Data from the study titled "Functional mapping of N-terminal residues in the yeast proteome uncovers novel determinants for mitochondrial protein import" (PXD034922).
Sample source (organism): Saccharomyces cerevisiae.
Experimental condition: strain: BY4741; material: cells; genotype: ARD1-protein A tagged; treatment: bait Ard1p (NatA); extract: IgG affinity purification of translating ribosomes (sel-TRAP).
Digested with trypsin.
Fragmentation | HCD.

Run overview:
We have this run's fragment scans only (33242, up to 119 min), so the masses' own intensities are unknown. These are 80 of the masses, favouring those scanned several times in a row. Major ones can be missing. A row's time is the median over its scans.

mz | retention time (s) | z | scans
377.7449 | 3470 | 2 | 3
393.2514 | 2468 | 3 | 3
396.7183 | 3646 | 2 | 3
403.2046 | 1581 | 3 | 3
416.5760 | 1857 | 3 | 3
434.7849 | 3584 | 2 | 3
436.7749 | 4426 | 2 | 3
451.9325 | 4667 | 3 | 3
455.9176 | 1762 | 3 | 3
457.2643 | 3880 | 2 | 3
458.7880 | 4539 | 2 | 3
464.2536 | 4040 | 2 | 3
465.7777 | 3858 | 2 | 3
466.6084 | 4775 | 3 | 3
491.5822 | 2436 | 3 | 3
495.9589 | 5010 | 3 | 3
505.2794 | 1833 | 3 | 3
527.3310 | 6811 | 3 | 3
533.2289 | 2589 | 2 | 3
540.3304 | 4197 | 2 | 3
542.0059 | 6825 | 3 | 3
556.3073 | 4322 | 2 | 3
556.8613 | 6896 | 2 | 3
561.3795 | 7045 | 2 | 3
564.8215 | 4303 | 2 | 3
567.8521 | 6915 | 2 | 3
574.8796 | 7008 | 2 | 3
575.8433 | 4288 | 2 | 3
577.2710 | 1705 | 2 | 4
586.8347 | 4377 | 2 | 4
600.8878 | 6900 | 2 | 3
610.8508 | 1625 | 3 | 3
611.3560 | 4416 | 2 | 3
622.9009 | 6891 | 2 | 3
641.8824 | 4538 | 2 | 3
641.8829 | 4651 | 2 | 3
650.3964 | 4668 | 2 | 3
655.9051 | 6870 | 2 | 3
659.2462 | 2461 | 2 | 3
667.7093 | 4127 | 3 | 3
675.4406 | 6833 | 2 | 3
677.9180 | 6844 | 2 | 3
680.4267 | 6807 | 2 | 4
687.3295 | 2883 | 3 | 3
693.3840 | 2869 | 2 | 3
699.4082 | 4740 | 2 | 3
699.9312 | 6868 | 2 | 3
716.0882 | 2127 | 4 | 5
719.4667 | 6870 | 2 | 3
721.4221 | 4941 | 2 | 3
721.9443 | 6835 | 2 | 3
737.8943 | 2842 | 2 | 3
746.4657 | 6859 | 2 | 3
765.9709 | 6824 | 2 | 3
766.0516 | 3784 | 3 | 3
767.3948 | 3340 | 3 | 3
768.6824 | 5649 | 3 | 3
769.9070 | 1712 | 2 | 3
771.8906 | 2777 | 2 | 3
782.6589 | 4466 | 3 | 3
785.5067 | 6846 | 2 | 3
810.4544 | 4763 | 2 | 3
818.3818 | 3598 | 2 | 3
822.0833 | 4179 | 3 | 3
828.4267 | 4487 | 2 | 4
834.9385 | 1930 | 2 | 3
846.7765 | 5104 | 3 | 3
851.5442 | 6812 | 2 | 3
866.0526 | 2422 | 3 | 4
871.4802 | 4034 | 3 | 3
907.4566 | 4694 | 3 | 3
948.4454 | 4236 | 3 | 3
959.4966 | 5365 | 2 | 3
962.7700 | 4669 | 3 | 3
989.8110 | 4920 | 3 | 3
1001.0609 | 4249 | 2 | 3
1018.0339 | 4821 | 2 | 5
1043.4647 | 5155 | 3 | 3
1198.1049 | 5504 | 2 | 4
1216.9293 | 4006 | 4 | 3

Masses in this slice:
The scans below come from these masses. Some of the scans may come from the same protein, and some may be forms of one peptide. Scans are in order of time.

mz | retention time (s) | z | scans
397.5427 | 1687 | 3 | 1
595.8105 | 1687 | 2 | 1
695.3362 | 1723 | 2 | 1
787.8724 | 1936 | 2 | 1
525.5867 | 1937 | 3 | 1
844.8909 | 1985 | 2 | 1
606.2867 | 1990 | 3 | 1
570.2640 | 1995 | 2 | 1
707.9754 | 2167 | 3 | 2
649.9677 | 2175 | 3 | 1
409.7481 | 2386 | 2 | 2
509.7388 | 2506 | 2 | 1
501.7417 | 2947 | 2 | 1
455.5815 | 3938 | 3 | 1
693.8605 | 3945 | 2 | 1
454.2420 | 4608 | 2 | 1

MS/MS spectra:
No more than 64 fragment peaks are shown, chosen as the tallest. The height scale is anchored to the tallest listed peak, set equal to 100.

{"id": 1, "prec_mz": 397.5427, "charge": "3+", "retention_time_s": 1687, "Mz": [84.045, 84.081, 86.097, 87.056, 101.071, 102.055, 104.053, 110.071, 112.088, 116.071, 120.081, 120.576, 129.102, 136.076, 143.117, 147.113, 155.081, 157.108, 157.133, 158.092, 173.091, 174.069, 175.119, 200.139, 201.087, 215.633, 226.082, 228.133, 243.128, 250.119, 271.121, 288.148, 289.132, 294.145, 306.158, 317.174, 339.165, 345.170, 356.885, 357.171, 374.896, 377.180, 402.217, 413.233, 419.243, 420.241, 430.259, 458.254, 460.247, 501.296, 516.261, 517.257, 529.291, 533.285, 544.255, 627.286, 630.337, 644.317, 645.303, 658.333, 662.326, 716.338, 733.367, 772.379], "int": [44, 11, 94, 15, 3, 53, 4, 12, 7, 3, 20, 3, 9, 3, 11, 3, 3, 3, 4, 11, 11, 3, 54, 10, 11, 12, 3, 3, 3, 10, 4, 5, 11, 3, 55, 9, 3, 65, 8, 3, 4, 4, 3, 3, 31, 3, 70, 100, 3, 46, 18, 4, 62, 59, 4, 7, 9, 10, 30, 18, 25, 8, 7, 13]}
Assigned peaks: 175.119: y1 | 306.158: y2 | 419.243: y3 | 533.285: y4 | 662.326: y5 | 733.367: y6 | 288.148: b2 | 345.170: b3 | 173.091: b3++ | 458.254: b4 | 529.291: b5 | 658.333: b6 | 772.379: b7 | 157.108: y1-H2O | 158.092: y1-NH3 | 289.132: y2-NH3 | 402.217: y3-NH3 | 516.261: y4-NH3 | 644.317: y5-H2O | 645.303: y5-NH3 | 716.338: y6-NH3 | 271.121: b2-NH3 | 317.174: a3 | 430.259: a4 | 501.296: a5 | 630.337: a6 | 200.139: int(NL-CO) | 201.087: int(AE) | 228.133: int(NL) | 84.045: imm E-H2O | 86.097: imm L/I | 87.056: imm N | 102.055: imm E | 104.053: imm M | 112.088: imm R-NH3
Leading candidate: RMGIAENLMR - high, 99%
Source protein: N-terminal acetyltransferase A complex catalytic subunit ARD1 (ARD1, P07347)

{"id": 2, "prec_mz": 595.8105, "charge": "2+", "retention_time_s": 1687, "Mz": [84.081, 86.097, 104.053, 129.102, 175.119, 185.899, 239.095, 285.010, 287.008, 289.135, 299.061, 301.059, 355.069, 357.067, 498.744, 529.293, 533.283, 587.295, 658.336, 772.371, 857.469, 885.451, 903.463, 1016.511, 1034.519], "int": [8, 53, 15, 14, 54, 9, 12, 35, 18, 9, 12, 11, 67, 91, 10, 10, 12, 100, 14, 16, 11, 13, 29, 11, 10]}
Same neutral mass as scan 1, at another charge and at about the same time. Shared peaks include that scan's b5, b6, b7, y1 and y4.
Assigned peaks: 175.119: y1 | 533.283: y4 | 903.463: y8 | 1034.519: y9 | 529.293: b5 | 658.336: b6 | 772.371: b7 | 885.451: b8 | 1016.511: b9 | 289.135: y2-NH3 | 857.469: a8 | 587.295: precursor-NH3++ | 86.097: imm L/I | 104.053: imm M
Leading candidate: RMGIAENLMR - high, 99%
Source protein: N-terminal acetyltransferase A complex catalytic subunit ARD1 (ARD1, P07347)

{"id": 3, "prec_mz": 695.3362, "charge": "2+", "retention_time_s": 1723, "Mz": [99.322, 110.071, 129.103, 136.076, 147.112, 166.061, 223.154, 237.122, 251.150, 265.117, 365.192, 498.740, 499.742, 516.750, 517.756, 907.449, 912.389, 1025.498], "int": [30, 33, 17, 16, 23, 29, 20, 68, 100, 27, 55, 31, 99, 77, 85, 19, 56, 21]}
Assigned peaks: 147.112: y1 | 912.389: y7 | 251.150: b2 | 365.192: b3 | 129.103: y1-H2O | 223.154: a2 | 110.071: imm H | 136.076: imm Y
Leading candidate: LHNLPENYMMK - fairly high, 85%
Source protein: N-terminal acetyltransferase A complex catalytic subunit ARD1 (ARD1, P07347)

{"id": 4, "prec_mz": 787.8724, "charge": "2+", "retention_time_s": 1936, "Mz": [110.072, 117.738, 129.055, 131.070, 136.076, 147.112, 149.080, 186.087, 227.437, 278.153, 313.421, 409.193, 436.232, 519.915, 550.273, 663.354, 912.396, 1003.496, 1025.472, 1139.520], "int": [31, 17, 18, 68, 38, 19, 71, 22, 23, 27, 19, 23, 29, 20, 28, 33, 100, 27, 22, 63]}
Relative to scan 3, this peptide measures about 185.07 Da heavier. Shared peaks include scan 3's y1 and y7. Shifted by that mass: scan 3's b2 to 436.232 (b4 here), b3 to 550.273 (b5 here).
Assigned peaks: 147.112: y1 | 278.153: y2 | 409.193: y3 | 912.396: y7 | 1025.472: y8 | 1139.520: y9 | 186.087: b2 | 436.232: b4 | 550.273: b5 | 663.354: b6 | 1003.496: b9 | 110.072: imm H | 136.076: imm Y
Leading candidate: ANLHNLPENYMMK - fairly high, 90%
Source protein: N-terminal acetyltransferase A complex catalytic subunit ARD1 (ARD1, P07347)

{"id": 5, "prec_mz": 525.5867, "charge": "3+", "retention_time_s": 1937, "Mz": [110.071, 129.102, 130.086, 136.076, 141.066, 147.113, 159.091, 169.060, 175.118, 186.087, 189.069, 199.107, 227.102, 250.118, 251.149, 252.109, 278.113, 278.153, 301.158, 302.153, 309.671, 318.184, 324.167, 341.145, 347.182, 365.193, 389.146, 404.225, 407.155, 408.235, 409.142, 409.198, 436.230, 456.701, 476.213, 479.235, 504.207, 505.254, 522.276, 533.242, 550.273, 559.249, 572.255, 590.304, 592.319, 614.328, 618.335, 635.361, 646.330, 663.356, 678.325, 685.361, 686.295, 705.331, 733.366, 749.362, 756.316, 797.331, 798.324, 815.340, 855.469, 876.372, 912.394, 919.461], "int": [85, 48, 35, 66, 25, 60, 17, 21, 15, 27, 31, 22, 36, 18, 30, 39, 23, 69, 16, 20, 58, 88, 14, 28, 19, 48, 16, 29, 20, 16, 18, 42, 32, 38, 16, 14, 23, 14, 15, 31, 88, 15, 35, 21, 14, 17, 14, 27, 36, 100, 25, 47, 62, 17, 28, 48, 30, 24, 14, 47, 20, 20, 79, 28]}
Same neutral mass as scan 4, at another charge and at about the same time. Shared peaks include that scan's b2, b4, b5, b6, y1, y2, y3 and y7.
Assigned peaks: 147.113: y1 | 278.153: y2 | 409.198: y3 | 572.255: y4 | 686.295: y5 | 815.340: y6 | 912.394: y7 | 456.701: y7++ | 186.087: b2 | 436.230: b4 | 550.273: b5 | 663.356: b6 | 129.102: y1-H2O | 130.086: y1-NH3 | 797.331: y6-H2O | 169.060: b2-NH3 | 533.242: b5-NH3 | 646.330: b6-NH3 | 408.235: a4 | 522.276: a5 | 635.361: a6 | 199.107: int(PE-CO) | 227.102: int(PE) | 250.118: int(NY-CO) | 251.149: int(LH) | 252.109: int(HN) | 278.113: int(NY) | 341.145: int(PEN) | 365.193: int(NLH) | 389.146: int(ENY-H2O) | 407.155: int(ENY) | 479.235: int(NLHN) | 504.207: int(PENY) | 110.071: imm H | 136.076: imm Y
Leading candidate: ANLHNLPENYMMK - high, 99%
Source protein: N-terminal acetyltransferase A complex catalytic subunit ARD1 (ARD1, P07347)

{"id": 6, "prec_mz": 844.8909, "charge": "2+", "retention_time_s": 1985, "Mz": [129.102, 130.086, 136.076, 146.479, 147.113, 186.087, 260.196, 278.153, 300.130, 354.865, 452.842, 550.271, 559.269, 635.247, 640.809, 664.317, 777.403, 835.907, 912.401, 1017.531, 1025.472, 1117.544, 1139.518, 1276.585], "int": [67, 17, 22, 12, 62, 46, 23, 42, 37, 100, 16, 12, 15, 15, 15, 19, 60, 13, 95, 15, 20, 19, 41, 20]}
Relative to scan 5, the neutral mass is about 114.03 Da heavier. Shared peaks include that scan's y1, y2 and y7. Moved by the same mass: that scan's b4 to 550.271 (b5 here), b5 to 664.317 (b6 here), b6 to 777.403 (b7 here).
Assigned peaks: 147.113: y1 | 278.153: y2 | 912.401: y7 | 1025.472: y8 | 1139.518: y9 | 1276.585: y10 | 186.087: b2 | 300.130: b3 | 550.271: b5 | 664.317: b6 | 777.403: b7 | 1117.544: b10 | 559.269: b10++ | 640.809: b11++ | 129.102: y1-H2O | 130.086: y1-NH3 | 835.907: precursor-H2O++ | 635.247: int(PENYM) | 136.076: imm Y
Leading candidate: NANLHNLPENYMMK - fairly high, 90%
Source protein: N-terminal acetyltransferase A complex catalytic subunit ARD1 (ARD1, P07347)

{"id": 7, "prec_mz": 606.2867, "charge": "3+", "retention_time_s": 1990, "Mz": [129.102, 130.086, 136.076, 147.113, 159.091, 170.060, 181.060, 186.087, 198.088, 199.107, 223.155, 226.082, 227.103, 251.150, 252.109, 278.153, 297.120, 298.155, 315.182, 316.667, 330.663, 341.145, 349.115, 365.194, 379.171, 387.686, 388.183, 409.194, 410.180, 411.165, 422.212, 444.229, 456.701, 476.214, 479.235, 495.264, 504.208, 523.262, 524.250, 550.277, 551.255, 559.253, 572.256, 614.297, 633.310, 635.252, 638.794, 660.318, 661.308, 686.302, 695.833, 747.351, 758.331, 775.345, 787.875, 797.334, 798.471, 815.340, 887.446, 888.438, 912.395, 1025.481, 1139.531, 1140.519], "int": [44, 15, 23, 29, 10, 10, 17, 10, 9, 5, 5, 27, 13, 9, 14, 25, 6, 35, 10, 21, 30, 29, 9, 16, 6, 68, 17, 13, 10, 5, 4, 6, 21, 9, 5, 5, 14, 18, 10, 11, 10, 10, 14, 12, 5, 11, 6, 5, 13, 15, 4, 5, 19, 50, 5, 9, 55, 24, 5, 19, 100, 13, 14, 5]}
Relative to scan 6, this peptide measures about 128.07 Da heavier. The peaks in common include that scan's y1, y2, y7, y8 and y9.
Assigned peaks: 147.113: y1 | 278.153: y2 | 409.194: y3 | 572.256: y4 | 686.302: y5 | 815.340: y6 | 912.395: y7 | 456.701: y7++ | 1025.481: y8 | 1139.531: y9 | 638.794: y10++ | 787.875: y13++ | 129.102: y1-H2O | 130.086: y1-NH3 | 797.334: y6-H2O | 226.082: b2-NH3 | 297.120: b3-NH3 | 410.180: b4-H2O | 411.165: b4-NH3 | 523.262: b5-H2O | 524.250: b5-NH3 | 660.318: b6-H2O | 661.308: b6-NH3 | 330.663: b6-H2O++ | 775.345: b7-NH3 | 387.686: b7-H2O++ | 887.446: b8-H2O | 888.438: b8-NH3 | 444.229: b8-H2O++ | 614.297: b11-H2O++ | 695.833: b12-H2O++ | 186.087: int(NA) | 199.107: int(PE-CO) | 223.155: int(LH-CO) | 227.103: int(PE) | 251.150: int(LH) | 252.109: int(HN) | 341.145: int(PEN) | 365.194: int(NLH) | 479.235: int(NLHN) | 504.208: int(PENY) | 635.252: int(PENYM) | 136.076: imm Y
Leading candidate: QNANLHNLPENYMMK - high, 99%
Source protein: N-terminal acetyltransferase A complex catalytic subunit ARD1 (ARD1, P07347)

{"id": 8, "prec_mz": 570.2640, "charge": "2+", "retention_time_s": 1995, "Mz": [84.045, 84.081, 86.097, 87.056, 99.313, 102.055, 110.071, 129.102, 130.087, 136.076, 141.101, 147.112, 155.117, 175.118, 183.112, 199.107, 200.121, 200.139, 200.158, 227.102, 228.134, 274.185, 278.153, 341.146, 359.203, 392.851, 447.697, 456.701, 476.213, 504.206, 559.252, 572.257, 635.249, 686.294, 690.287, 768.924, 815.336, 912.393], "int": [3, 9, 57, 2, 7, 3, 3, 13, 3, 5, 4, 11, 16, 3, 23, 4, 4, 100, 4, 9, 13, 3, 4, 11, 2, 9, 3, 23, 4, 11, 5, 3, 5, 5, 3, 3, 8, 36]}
Relative to scan 4, the neutral mass is about 435.22 Da lighter. The peaks in common include scan 4's y1, y2 and y7. Shifted by that mass: scan 4's b6 to 228.134 (b2 here).
Assigned peaks: 147.112: y1 | 278.153: y2 | 572.257: y4 | 686.294: y5 | 815.336: y6 | 912.393: y7 | 456.701: y7++ | 228.134: b2 | 129.102: y1-H2O | 130.087: y1-NH3 | 447.697: y7-H2O++ | 87.056: a1 | 200.139: a2 | 199.107: int(PE-CO) | 227.102: int(PE) | 341.146: int(PEN) | 504.206: int(PENY) | 635.249: int(PENYM) | 84.045: imm E-H2O | 84.081: imm K-NH3 | 86.097: imm L/I | 102.055: imm E | 136.076: imm Y
Leading candidate: NLPENYMMK - high, 99%
Source protein: N-terminal acetyltransferase A complex catalytic subunit ARD1 (ARD1, P07347)

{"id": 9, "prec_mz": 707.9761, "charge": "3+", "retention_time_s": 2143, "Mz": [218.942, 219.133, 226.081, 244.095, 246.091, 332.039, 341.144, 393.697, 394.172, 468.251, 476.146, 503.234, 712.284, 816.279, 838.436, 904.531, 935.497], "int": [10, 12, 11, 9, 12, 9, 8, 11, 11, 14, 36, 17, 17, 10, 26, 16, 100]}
Assigned peaks: 219.133: y2 | 838.436: y8 | 935.497: y9 | 468.251: y9++ | 246.091: b2 | 476.146: b4 | 816.279: b7 | 244.095: int(DQ) | 341.144: int(PDQ) | 503.234: int(PPNGH)
Leading candidate: MNDDPDQQNEPPNGHITSL - fairly high, 90%
Source protein: N-terminal acetyltransferase A complex catalytic subunit ARD1 (ARD1, P07347)

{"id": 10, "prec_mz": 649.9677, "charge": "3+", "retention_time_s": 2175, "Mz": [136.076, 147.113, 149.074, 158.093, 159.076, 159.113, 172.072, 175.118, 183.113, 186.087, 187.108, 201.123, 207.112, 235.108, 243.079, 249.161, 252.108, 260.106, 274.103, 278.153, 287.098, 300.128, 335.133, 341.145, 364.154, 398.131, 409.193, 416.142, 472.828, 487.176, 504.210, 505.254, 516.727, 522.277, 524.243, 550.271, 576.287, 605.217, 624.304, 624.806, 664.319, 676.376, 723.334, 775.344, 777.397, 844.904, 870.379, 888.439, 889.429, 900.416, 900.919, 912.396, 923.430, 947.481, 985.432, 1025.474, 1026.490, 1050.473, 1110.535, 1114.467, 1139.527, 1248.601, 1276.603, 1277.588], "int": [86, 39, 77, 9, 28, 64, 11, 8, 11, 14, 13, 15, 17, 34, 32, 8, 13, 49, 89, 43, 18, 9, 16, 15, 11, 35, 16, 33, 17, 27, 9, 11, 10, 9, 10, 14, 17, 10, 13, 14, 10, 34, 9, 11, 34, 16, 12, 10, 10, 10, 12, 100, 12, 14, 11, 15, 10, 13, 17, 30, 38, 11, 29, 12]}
Compared with scan 7, this peptide measures about 131.04 Da heavier. Recurring here: scan 7's y1, y2, y3, y7, y8 and y9.
Assigned peaks: 147.113: y1 | 278.153: y2 | 409.193: y3 | 912.396: y7 | 1025.474: y8 | 1139.527: y9 | 1276.603: y10 | 844.904: y14++ | 260.106: b2 | 923.430: b8 | 900.416: y15-NH3++ | 243.079: b2-NH3 | 300.128: int(NAN) | 341.145: int(PEN) | 504.210: int(PENY) | 136.076: imm Y | 900.919: y15-NH3++ isotope
Leading candidate: MQNANLHNLPENYMMK - high, 99%
Source protein: N-terminal acetyltransferase A complex catalytic subunit ARD1 (ARD1, P07347)

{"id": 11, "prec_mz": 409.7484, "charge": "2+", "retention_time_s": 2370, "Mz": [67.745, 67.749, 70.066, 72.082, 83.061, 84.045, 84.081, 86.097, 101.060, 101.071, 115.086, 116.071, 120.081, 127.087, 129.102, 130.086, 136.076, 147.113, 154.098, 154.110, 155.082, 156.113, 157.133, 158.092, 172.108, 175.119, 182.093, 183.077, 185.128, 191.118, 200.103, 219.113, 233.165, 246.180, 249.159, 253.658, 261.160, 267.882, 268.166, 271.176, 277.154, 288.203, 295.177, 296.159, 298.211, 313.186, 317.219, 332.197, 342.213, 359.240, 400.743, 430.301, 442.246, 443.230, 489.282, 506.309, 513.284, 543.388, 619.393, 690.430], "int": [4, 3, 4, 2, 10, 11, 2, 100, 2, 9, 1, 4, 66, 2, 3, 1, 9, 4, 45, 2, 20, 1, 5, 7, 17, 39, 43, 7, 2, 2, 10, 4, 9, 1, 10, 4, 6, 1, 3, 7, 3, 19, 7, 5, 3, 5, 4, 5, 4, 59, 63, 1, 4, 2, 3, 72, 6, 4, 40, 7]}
Assigned peaks: 175.119: y1 | 288.203: y2 | 359.240: y3 | 506.309: y4 | 253.658: y4++ | 619.393: y5 | 690.430: y6 | 200.103: b2 | 313.186: b3 | 158.092: y1-NH3 | 271.176: y2-NH3 | 342.213: y3-NH3 | 489.282: y4-NH3 | 182.093: b2-H2O | 183.077: b2-NH3 | 295.177: b3-H2O | 296.159: b3-NH3 | 442.246: b4-H2O | 443.230: b4-NH3 | 513.284: b5-H2O | 101.071: a1 | 172.108: a2 | 400.743: precursor-H2O++ | 157.133: int(AL-CO) | 185.128: int(AL) | 191.118: int(FA-CO) | 219.113: int(FA) | 233.165: int(LF-CO) | 261.160: int(LF) | 332.197: int(ALF) | 84.045: imm Q-NH3 | 86.097: imm L/I | 120.081: imm F
Leading candidate: QALFALR - high, 99%
Source protein: N-terminal acetyltransferase A complex catalytic subunit ARD1 (ARD1, P07347)

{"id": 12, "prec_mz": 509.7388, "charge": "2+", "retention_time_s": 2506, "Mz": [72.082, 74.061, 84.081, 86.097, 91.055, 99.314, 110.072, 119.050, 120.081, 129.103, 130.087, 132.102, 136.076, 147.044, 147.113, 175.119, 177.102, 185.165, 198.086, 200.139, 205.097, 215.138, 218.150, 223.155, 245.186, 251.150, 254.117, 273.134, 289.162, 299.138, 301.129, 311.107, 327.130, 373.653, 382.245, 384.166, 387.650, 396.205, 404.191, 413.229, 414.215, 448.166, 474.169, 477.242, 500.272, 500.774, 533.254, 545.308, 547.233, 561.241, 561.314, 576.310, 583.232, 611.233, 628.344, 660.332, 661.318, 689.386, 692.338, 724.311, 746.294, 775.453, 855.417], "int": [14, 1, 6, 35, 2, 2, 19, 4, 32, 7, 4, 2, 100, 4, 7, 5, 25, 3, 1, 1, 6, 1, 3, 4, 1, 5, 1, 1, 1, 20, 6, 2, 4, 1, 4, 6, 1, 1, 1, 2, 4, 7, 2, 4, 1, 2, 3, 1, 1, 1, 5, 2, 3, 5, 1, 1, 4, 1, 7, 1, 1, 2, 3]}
Assigned peaks: 132.102: y1 | 245.186: y2 | 382.245: y3 | 545.308: y4 | 692.338: y5 | 327.130: b2 | 474.169: b3 | 387.650: b5++ | 628.344: y5-CH4SO | 299.138: a2 | 223.155: int(HI-CO) | 251.150: int(HI) | 273.134: int(YH-CO) | 301.129: int(YH) | 311.107: int(YM[Oxidation]) | 414.215: int(YHI) | 448.166: int(M[Oxidation]YH) | 611.233: int(YM[Oxidation]YH) | 86.097: imm L/I | 110.072: imm H | 136.076: imm Y
Leading candidate: YYM[Oxidation]YHIL - fairly high, 85%
Source protein: N-terminal acetyltransferase A complex catalytic subunit ARD1 (ARD1, P07347)

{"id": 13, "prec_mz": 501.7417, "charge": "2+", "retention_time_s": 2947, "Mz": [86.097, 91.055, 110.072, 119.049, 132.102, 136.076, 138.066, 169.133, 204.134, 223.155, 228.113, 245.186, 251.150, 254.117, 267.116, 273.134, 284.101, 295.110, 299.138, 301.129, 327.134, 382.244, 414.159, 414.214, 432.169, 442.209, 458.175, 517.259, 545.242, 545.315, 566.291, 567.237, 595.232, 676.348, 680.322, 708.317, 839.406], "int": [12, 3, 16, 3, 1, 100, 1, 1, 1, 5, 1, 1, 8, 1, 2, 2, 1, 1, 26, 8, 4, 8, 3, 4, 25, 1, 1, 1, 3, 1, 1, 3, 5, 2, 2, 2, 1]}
Compared with scan 12, the neutral mass is about 15.99 Da lighter. Recurring here: scan 12's b2, y1, y2 and y3. Moved by the same mass: scan 12's b3 to 458.175, y5 to 676.348.
Assigned peaks: 132.102: y1 | 245.186: y2 | 382.244: y3 | 676.348: y5 | 839.406: y6 | 327.134: b2 | 458.175: b3 | 299.138: a2 | 223.155: int(HI-CO) | 251.150: int(HI) | 267.116: int(YM-CO) | 273.134: int(YH-CO) | 295.110: int(YM) | 301.129: int(YH) | 414.214: int(YHI) | 432.169: int(MYH) | 595.232: int(YMYH) | 86.097: imm L/I | 110.072: imm H | 136.076: imm Y
Leading candidate: YYMYHIL - fairly high, 85%
Source protein: N-terminal acetyltransferase A complex catalytic subunit ARD1 (ARD1, P07347)

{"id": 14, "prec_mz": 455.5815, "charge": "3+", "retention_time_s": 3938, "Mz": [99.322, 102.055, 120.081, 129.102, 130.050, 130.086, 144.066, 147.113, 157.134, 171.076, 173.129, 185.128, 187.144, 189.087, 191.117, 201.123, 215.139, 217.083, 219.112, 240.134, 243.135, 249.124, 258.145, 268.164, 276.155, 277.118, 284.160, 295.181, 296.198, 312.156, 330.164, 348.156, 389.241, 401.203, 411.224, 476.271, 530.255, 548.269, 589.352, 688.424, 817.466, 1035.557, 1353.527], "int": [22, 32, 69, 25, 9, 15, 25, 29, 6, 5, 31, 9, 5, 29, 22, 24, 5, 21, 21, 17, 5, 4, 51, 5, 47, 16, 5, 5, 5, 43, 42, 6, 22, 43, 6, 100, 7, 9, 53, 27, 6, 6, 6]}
Assigned peaks: 147.113: y1 | 276.155: y2 | 389.241: y3 | 476.271: y4 | 589.352: y5 | 295.181: y5++ | 688.424: y6 | 817.466: y7 | 217.083: b2 | 330.164: b3 | 401.203: b4 | 548.269: b5 | 129.102: y1-H2O | 130.086: y1-NH3 | 258.145: y2-H2O | 312.156: b3-H2O | 530.255: b5-H2O | 189.087: a2 | 157.134: int(LA-CO) | 173.129: int(LS-CO) | 185.128: int(LA) | 187.144: int(TL-CO) | 191.117: int(AF-CO) | 201.123: int(LS) | 215.139: int(TL) | 219.112: int(AF) | 243.135: int(IE) | 249.124: int(FE-CO) | 277.118: int(FE) | 348.156: int(AFE) | 102.055: imm E | 120.081: imm F
Leading candidate: DTLAFEVLSIEK - high, 99%
Source protein: N-terminal acetyltransferase A complex catalytic subunit ARD1 (ARD1, P07347)

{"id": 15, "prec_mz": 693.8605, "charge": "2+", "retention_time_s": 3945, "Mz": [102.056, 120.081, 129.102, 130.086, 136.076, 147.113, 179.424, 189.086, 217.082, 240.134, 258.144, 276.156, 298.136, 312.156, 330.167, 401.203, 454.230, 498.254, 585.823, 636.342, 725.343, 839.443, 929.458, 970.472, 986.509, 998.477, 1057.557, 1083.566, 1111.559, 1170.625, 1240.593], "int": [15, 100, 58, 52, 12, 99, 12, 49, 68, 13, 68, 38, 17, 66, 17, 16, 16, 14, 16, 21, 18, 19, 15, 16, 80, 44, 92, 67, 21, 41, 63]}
Against scan 14, the neutral mass is about 21.98 Da heavier. Recurring here: that scan's b2, b3, b4, y1 and y2. Moved by the same mass: that scan's y7 to 839.443.
Assigned peaks: 147.113: y1 | 276.156: y2 | 839.443: y7 | 986.509: y8 | 1057.557: y9 | 1170.625: y10 | 585.823: y10++ | 636.342: y11++ | 217.082: b2 | 330.167: b3 | 401.203: b4 | 998.477: b9 | 1111.559: b10 | 1240.593: b11 | 129.102: y1-H2O | 130.086: y1-NH3 | 258.144: y2-H2O | 312.156: b3-H2O | 189.086: a2 | 1083.566: a10 | 102.056: imm E | 120.081: imm F
Leading candidate: DTLAFEVLSIEK, carrying a sodium ion in place of a proton (+21.982 Da) at an undetermined site - fairly high, 90%
Source protein: N-terminal acetyltransferase A complex catalytic subunit ARD1 (ARD1, P07347)

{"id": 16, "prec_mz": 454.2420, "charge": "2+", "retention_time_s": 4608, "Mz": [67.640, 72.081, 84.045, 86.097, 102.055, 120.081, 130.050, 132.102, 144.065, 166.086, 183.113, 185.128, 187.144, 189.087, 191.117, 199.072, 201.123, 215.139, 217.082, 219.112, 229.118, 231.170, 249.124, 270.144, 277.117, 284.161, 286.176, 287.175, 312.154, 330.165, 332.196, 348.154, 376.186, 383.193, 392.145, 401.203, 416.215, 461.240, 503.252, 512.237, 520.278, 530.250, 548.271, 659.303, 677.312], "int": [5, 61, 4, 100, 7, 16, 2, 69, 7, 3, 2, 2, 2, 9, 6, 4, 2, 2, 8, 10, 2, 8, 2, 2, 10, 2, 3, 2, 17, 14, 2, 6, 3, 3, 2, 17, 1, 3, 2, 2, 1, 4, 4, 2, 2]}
Compared with scan 14, the neutral mass is about 457.25 Da lighter. Recurring here: scan 14's b2, b3, b4 and b5. Shifted by that mass: that scan's y5 to 132.102 (y1 here), y6 to 231.170 (y2 here).
Assigned peaks: 132.102: y1 | 231.170: y2 | 217.082: b2 | 330.165: b3 | 401.203: b4 | 548.271: b5 | 677.312: b6 | 199.072: b2-H2O | 312.154: b3-H2O | 383.193: b4-H2O | 659.303: b6-H2O | 189.087: a2 | 520.278: a5 | 185.128: int(LA) | 187.144: int(TL-CO) | 191.117: int(AF-CO) | 201.123: int(EV-CO) | 215.139: int(TL) | 219.112: int(AF) | 229.118: int(EV) | 249.124: int(FE-CO) | 277.117: int(FE) | 286.176: int(TLA) | 332.196: int(LAF) | 348.154: int(AFE) | 376.186: int(FEV) | 461.240: int(LAFE) | 72.081: imm V | 84.045: imm E-H2O | 86.097: imm L/I | 102.055: imm E | 120.081: imm F
Leading candidate: DTLAFEVL - high, 99%
Source protein: N-terminal acetyltransferase A complex catalytic subunit ARD1 (ARD1, P07347)

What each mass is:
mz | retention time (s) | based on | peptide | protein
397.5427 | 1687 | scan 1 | RMGIAENLMR | ARD1
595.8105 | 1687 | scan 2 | RMGIAENLMR | ARD1
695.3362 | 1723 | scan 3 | LHNLPENYMMK | ARD1
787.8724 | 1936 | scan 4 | ANLHNLPENYMMK | ARD1
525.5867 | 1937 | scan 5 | ANLHNLPENYMMK | ARD1
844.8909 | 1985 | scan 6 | NANLHNLPENYMMK | ARD1
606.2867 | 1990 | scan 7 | QNANLHNLPENYMMK | ARD1
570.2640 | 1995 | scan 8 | NLPENYMMK | ARD1
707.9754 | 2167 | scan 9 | MNDDPDQQNEPPNGHITSL | ARD1
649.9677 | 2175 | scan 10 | MQNANLHNLPENYMMK | ARD1
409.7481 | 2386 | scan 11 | QALFALR | ARD1
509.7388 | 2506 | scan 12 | YYM[Oxidation]YHIL | ARD1
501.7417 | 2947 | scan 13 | YYMYHIL | ARD1
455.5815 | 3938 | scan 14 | DTLAFEVLSIEK | ARD1
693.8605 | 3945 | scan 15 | DTLAFEVLSIEK with a sodium ion in place of a proton (+21.982 Da) (unlocalised) | ARD1
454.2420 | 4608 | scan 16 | DTLAFEVL | ARD1

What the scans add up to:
- Scans 1, 2, 3, 4, 5, 6, 7, 8, 9, 10, 11, 12, 13, 14, 15 and 16: 12 peptides of N-terminal acetyltransferase A complex catalytic subunit ARD1 (ARD1, P07347). These scans cover residues 16-38, 100-118, 126-142 and 167-178 of its 238 residues.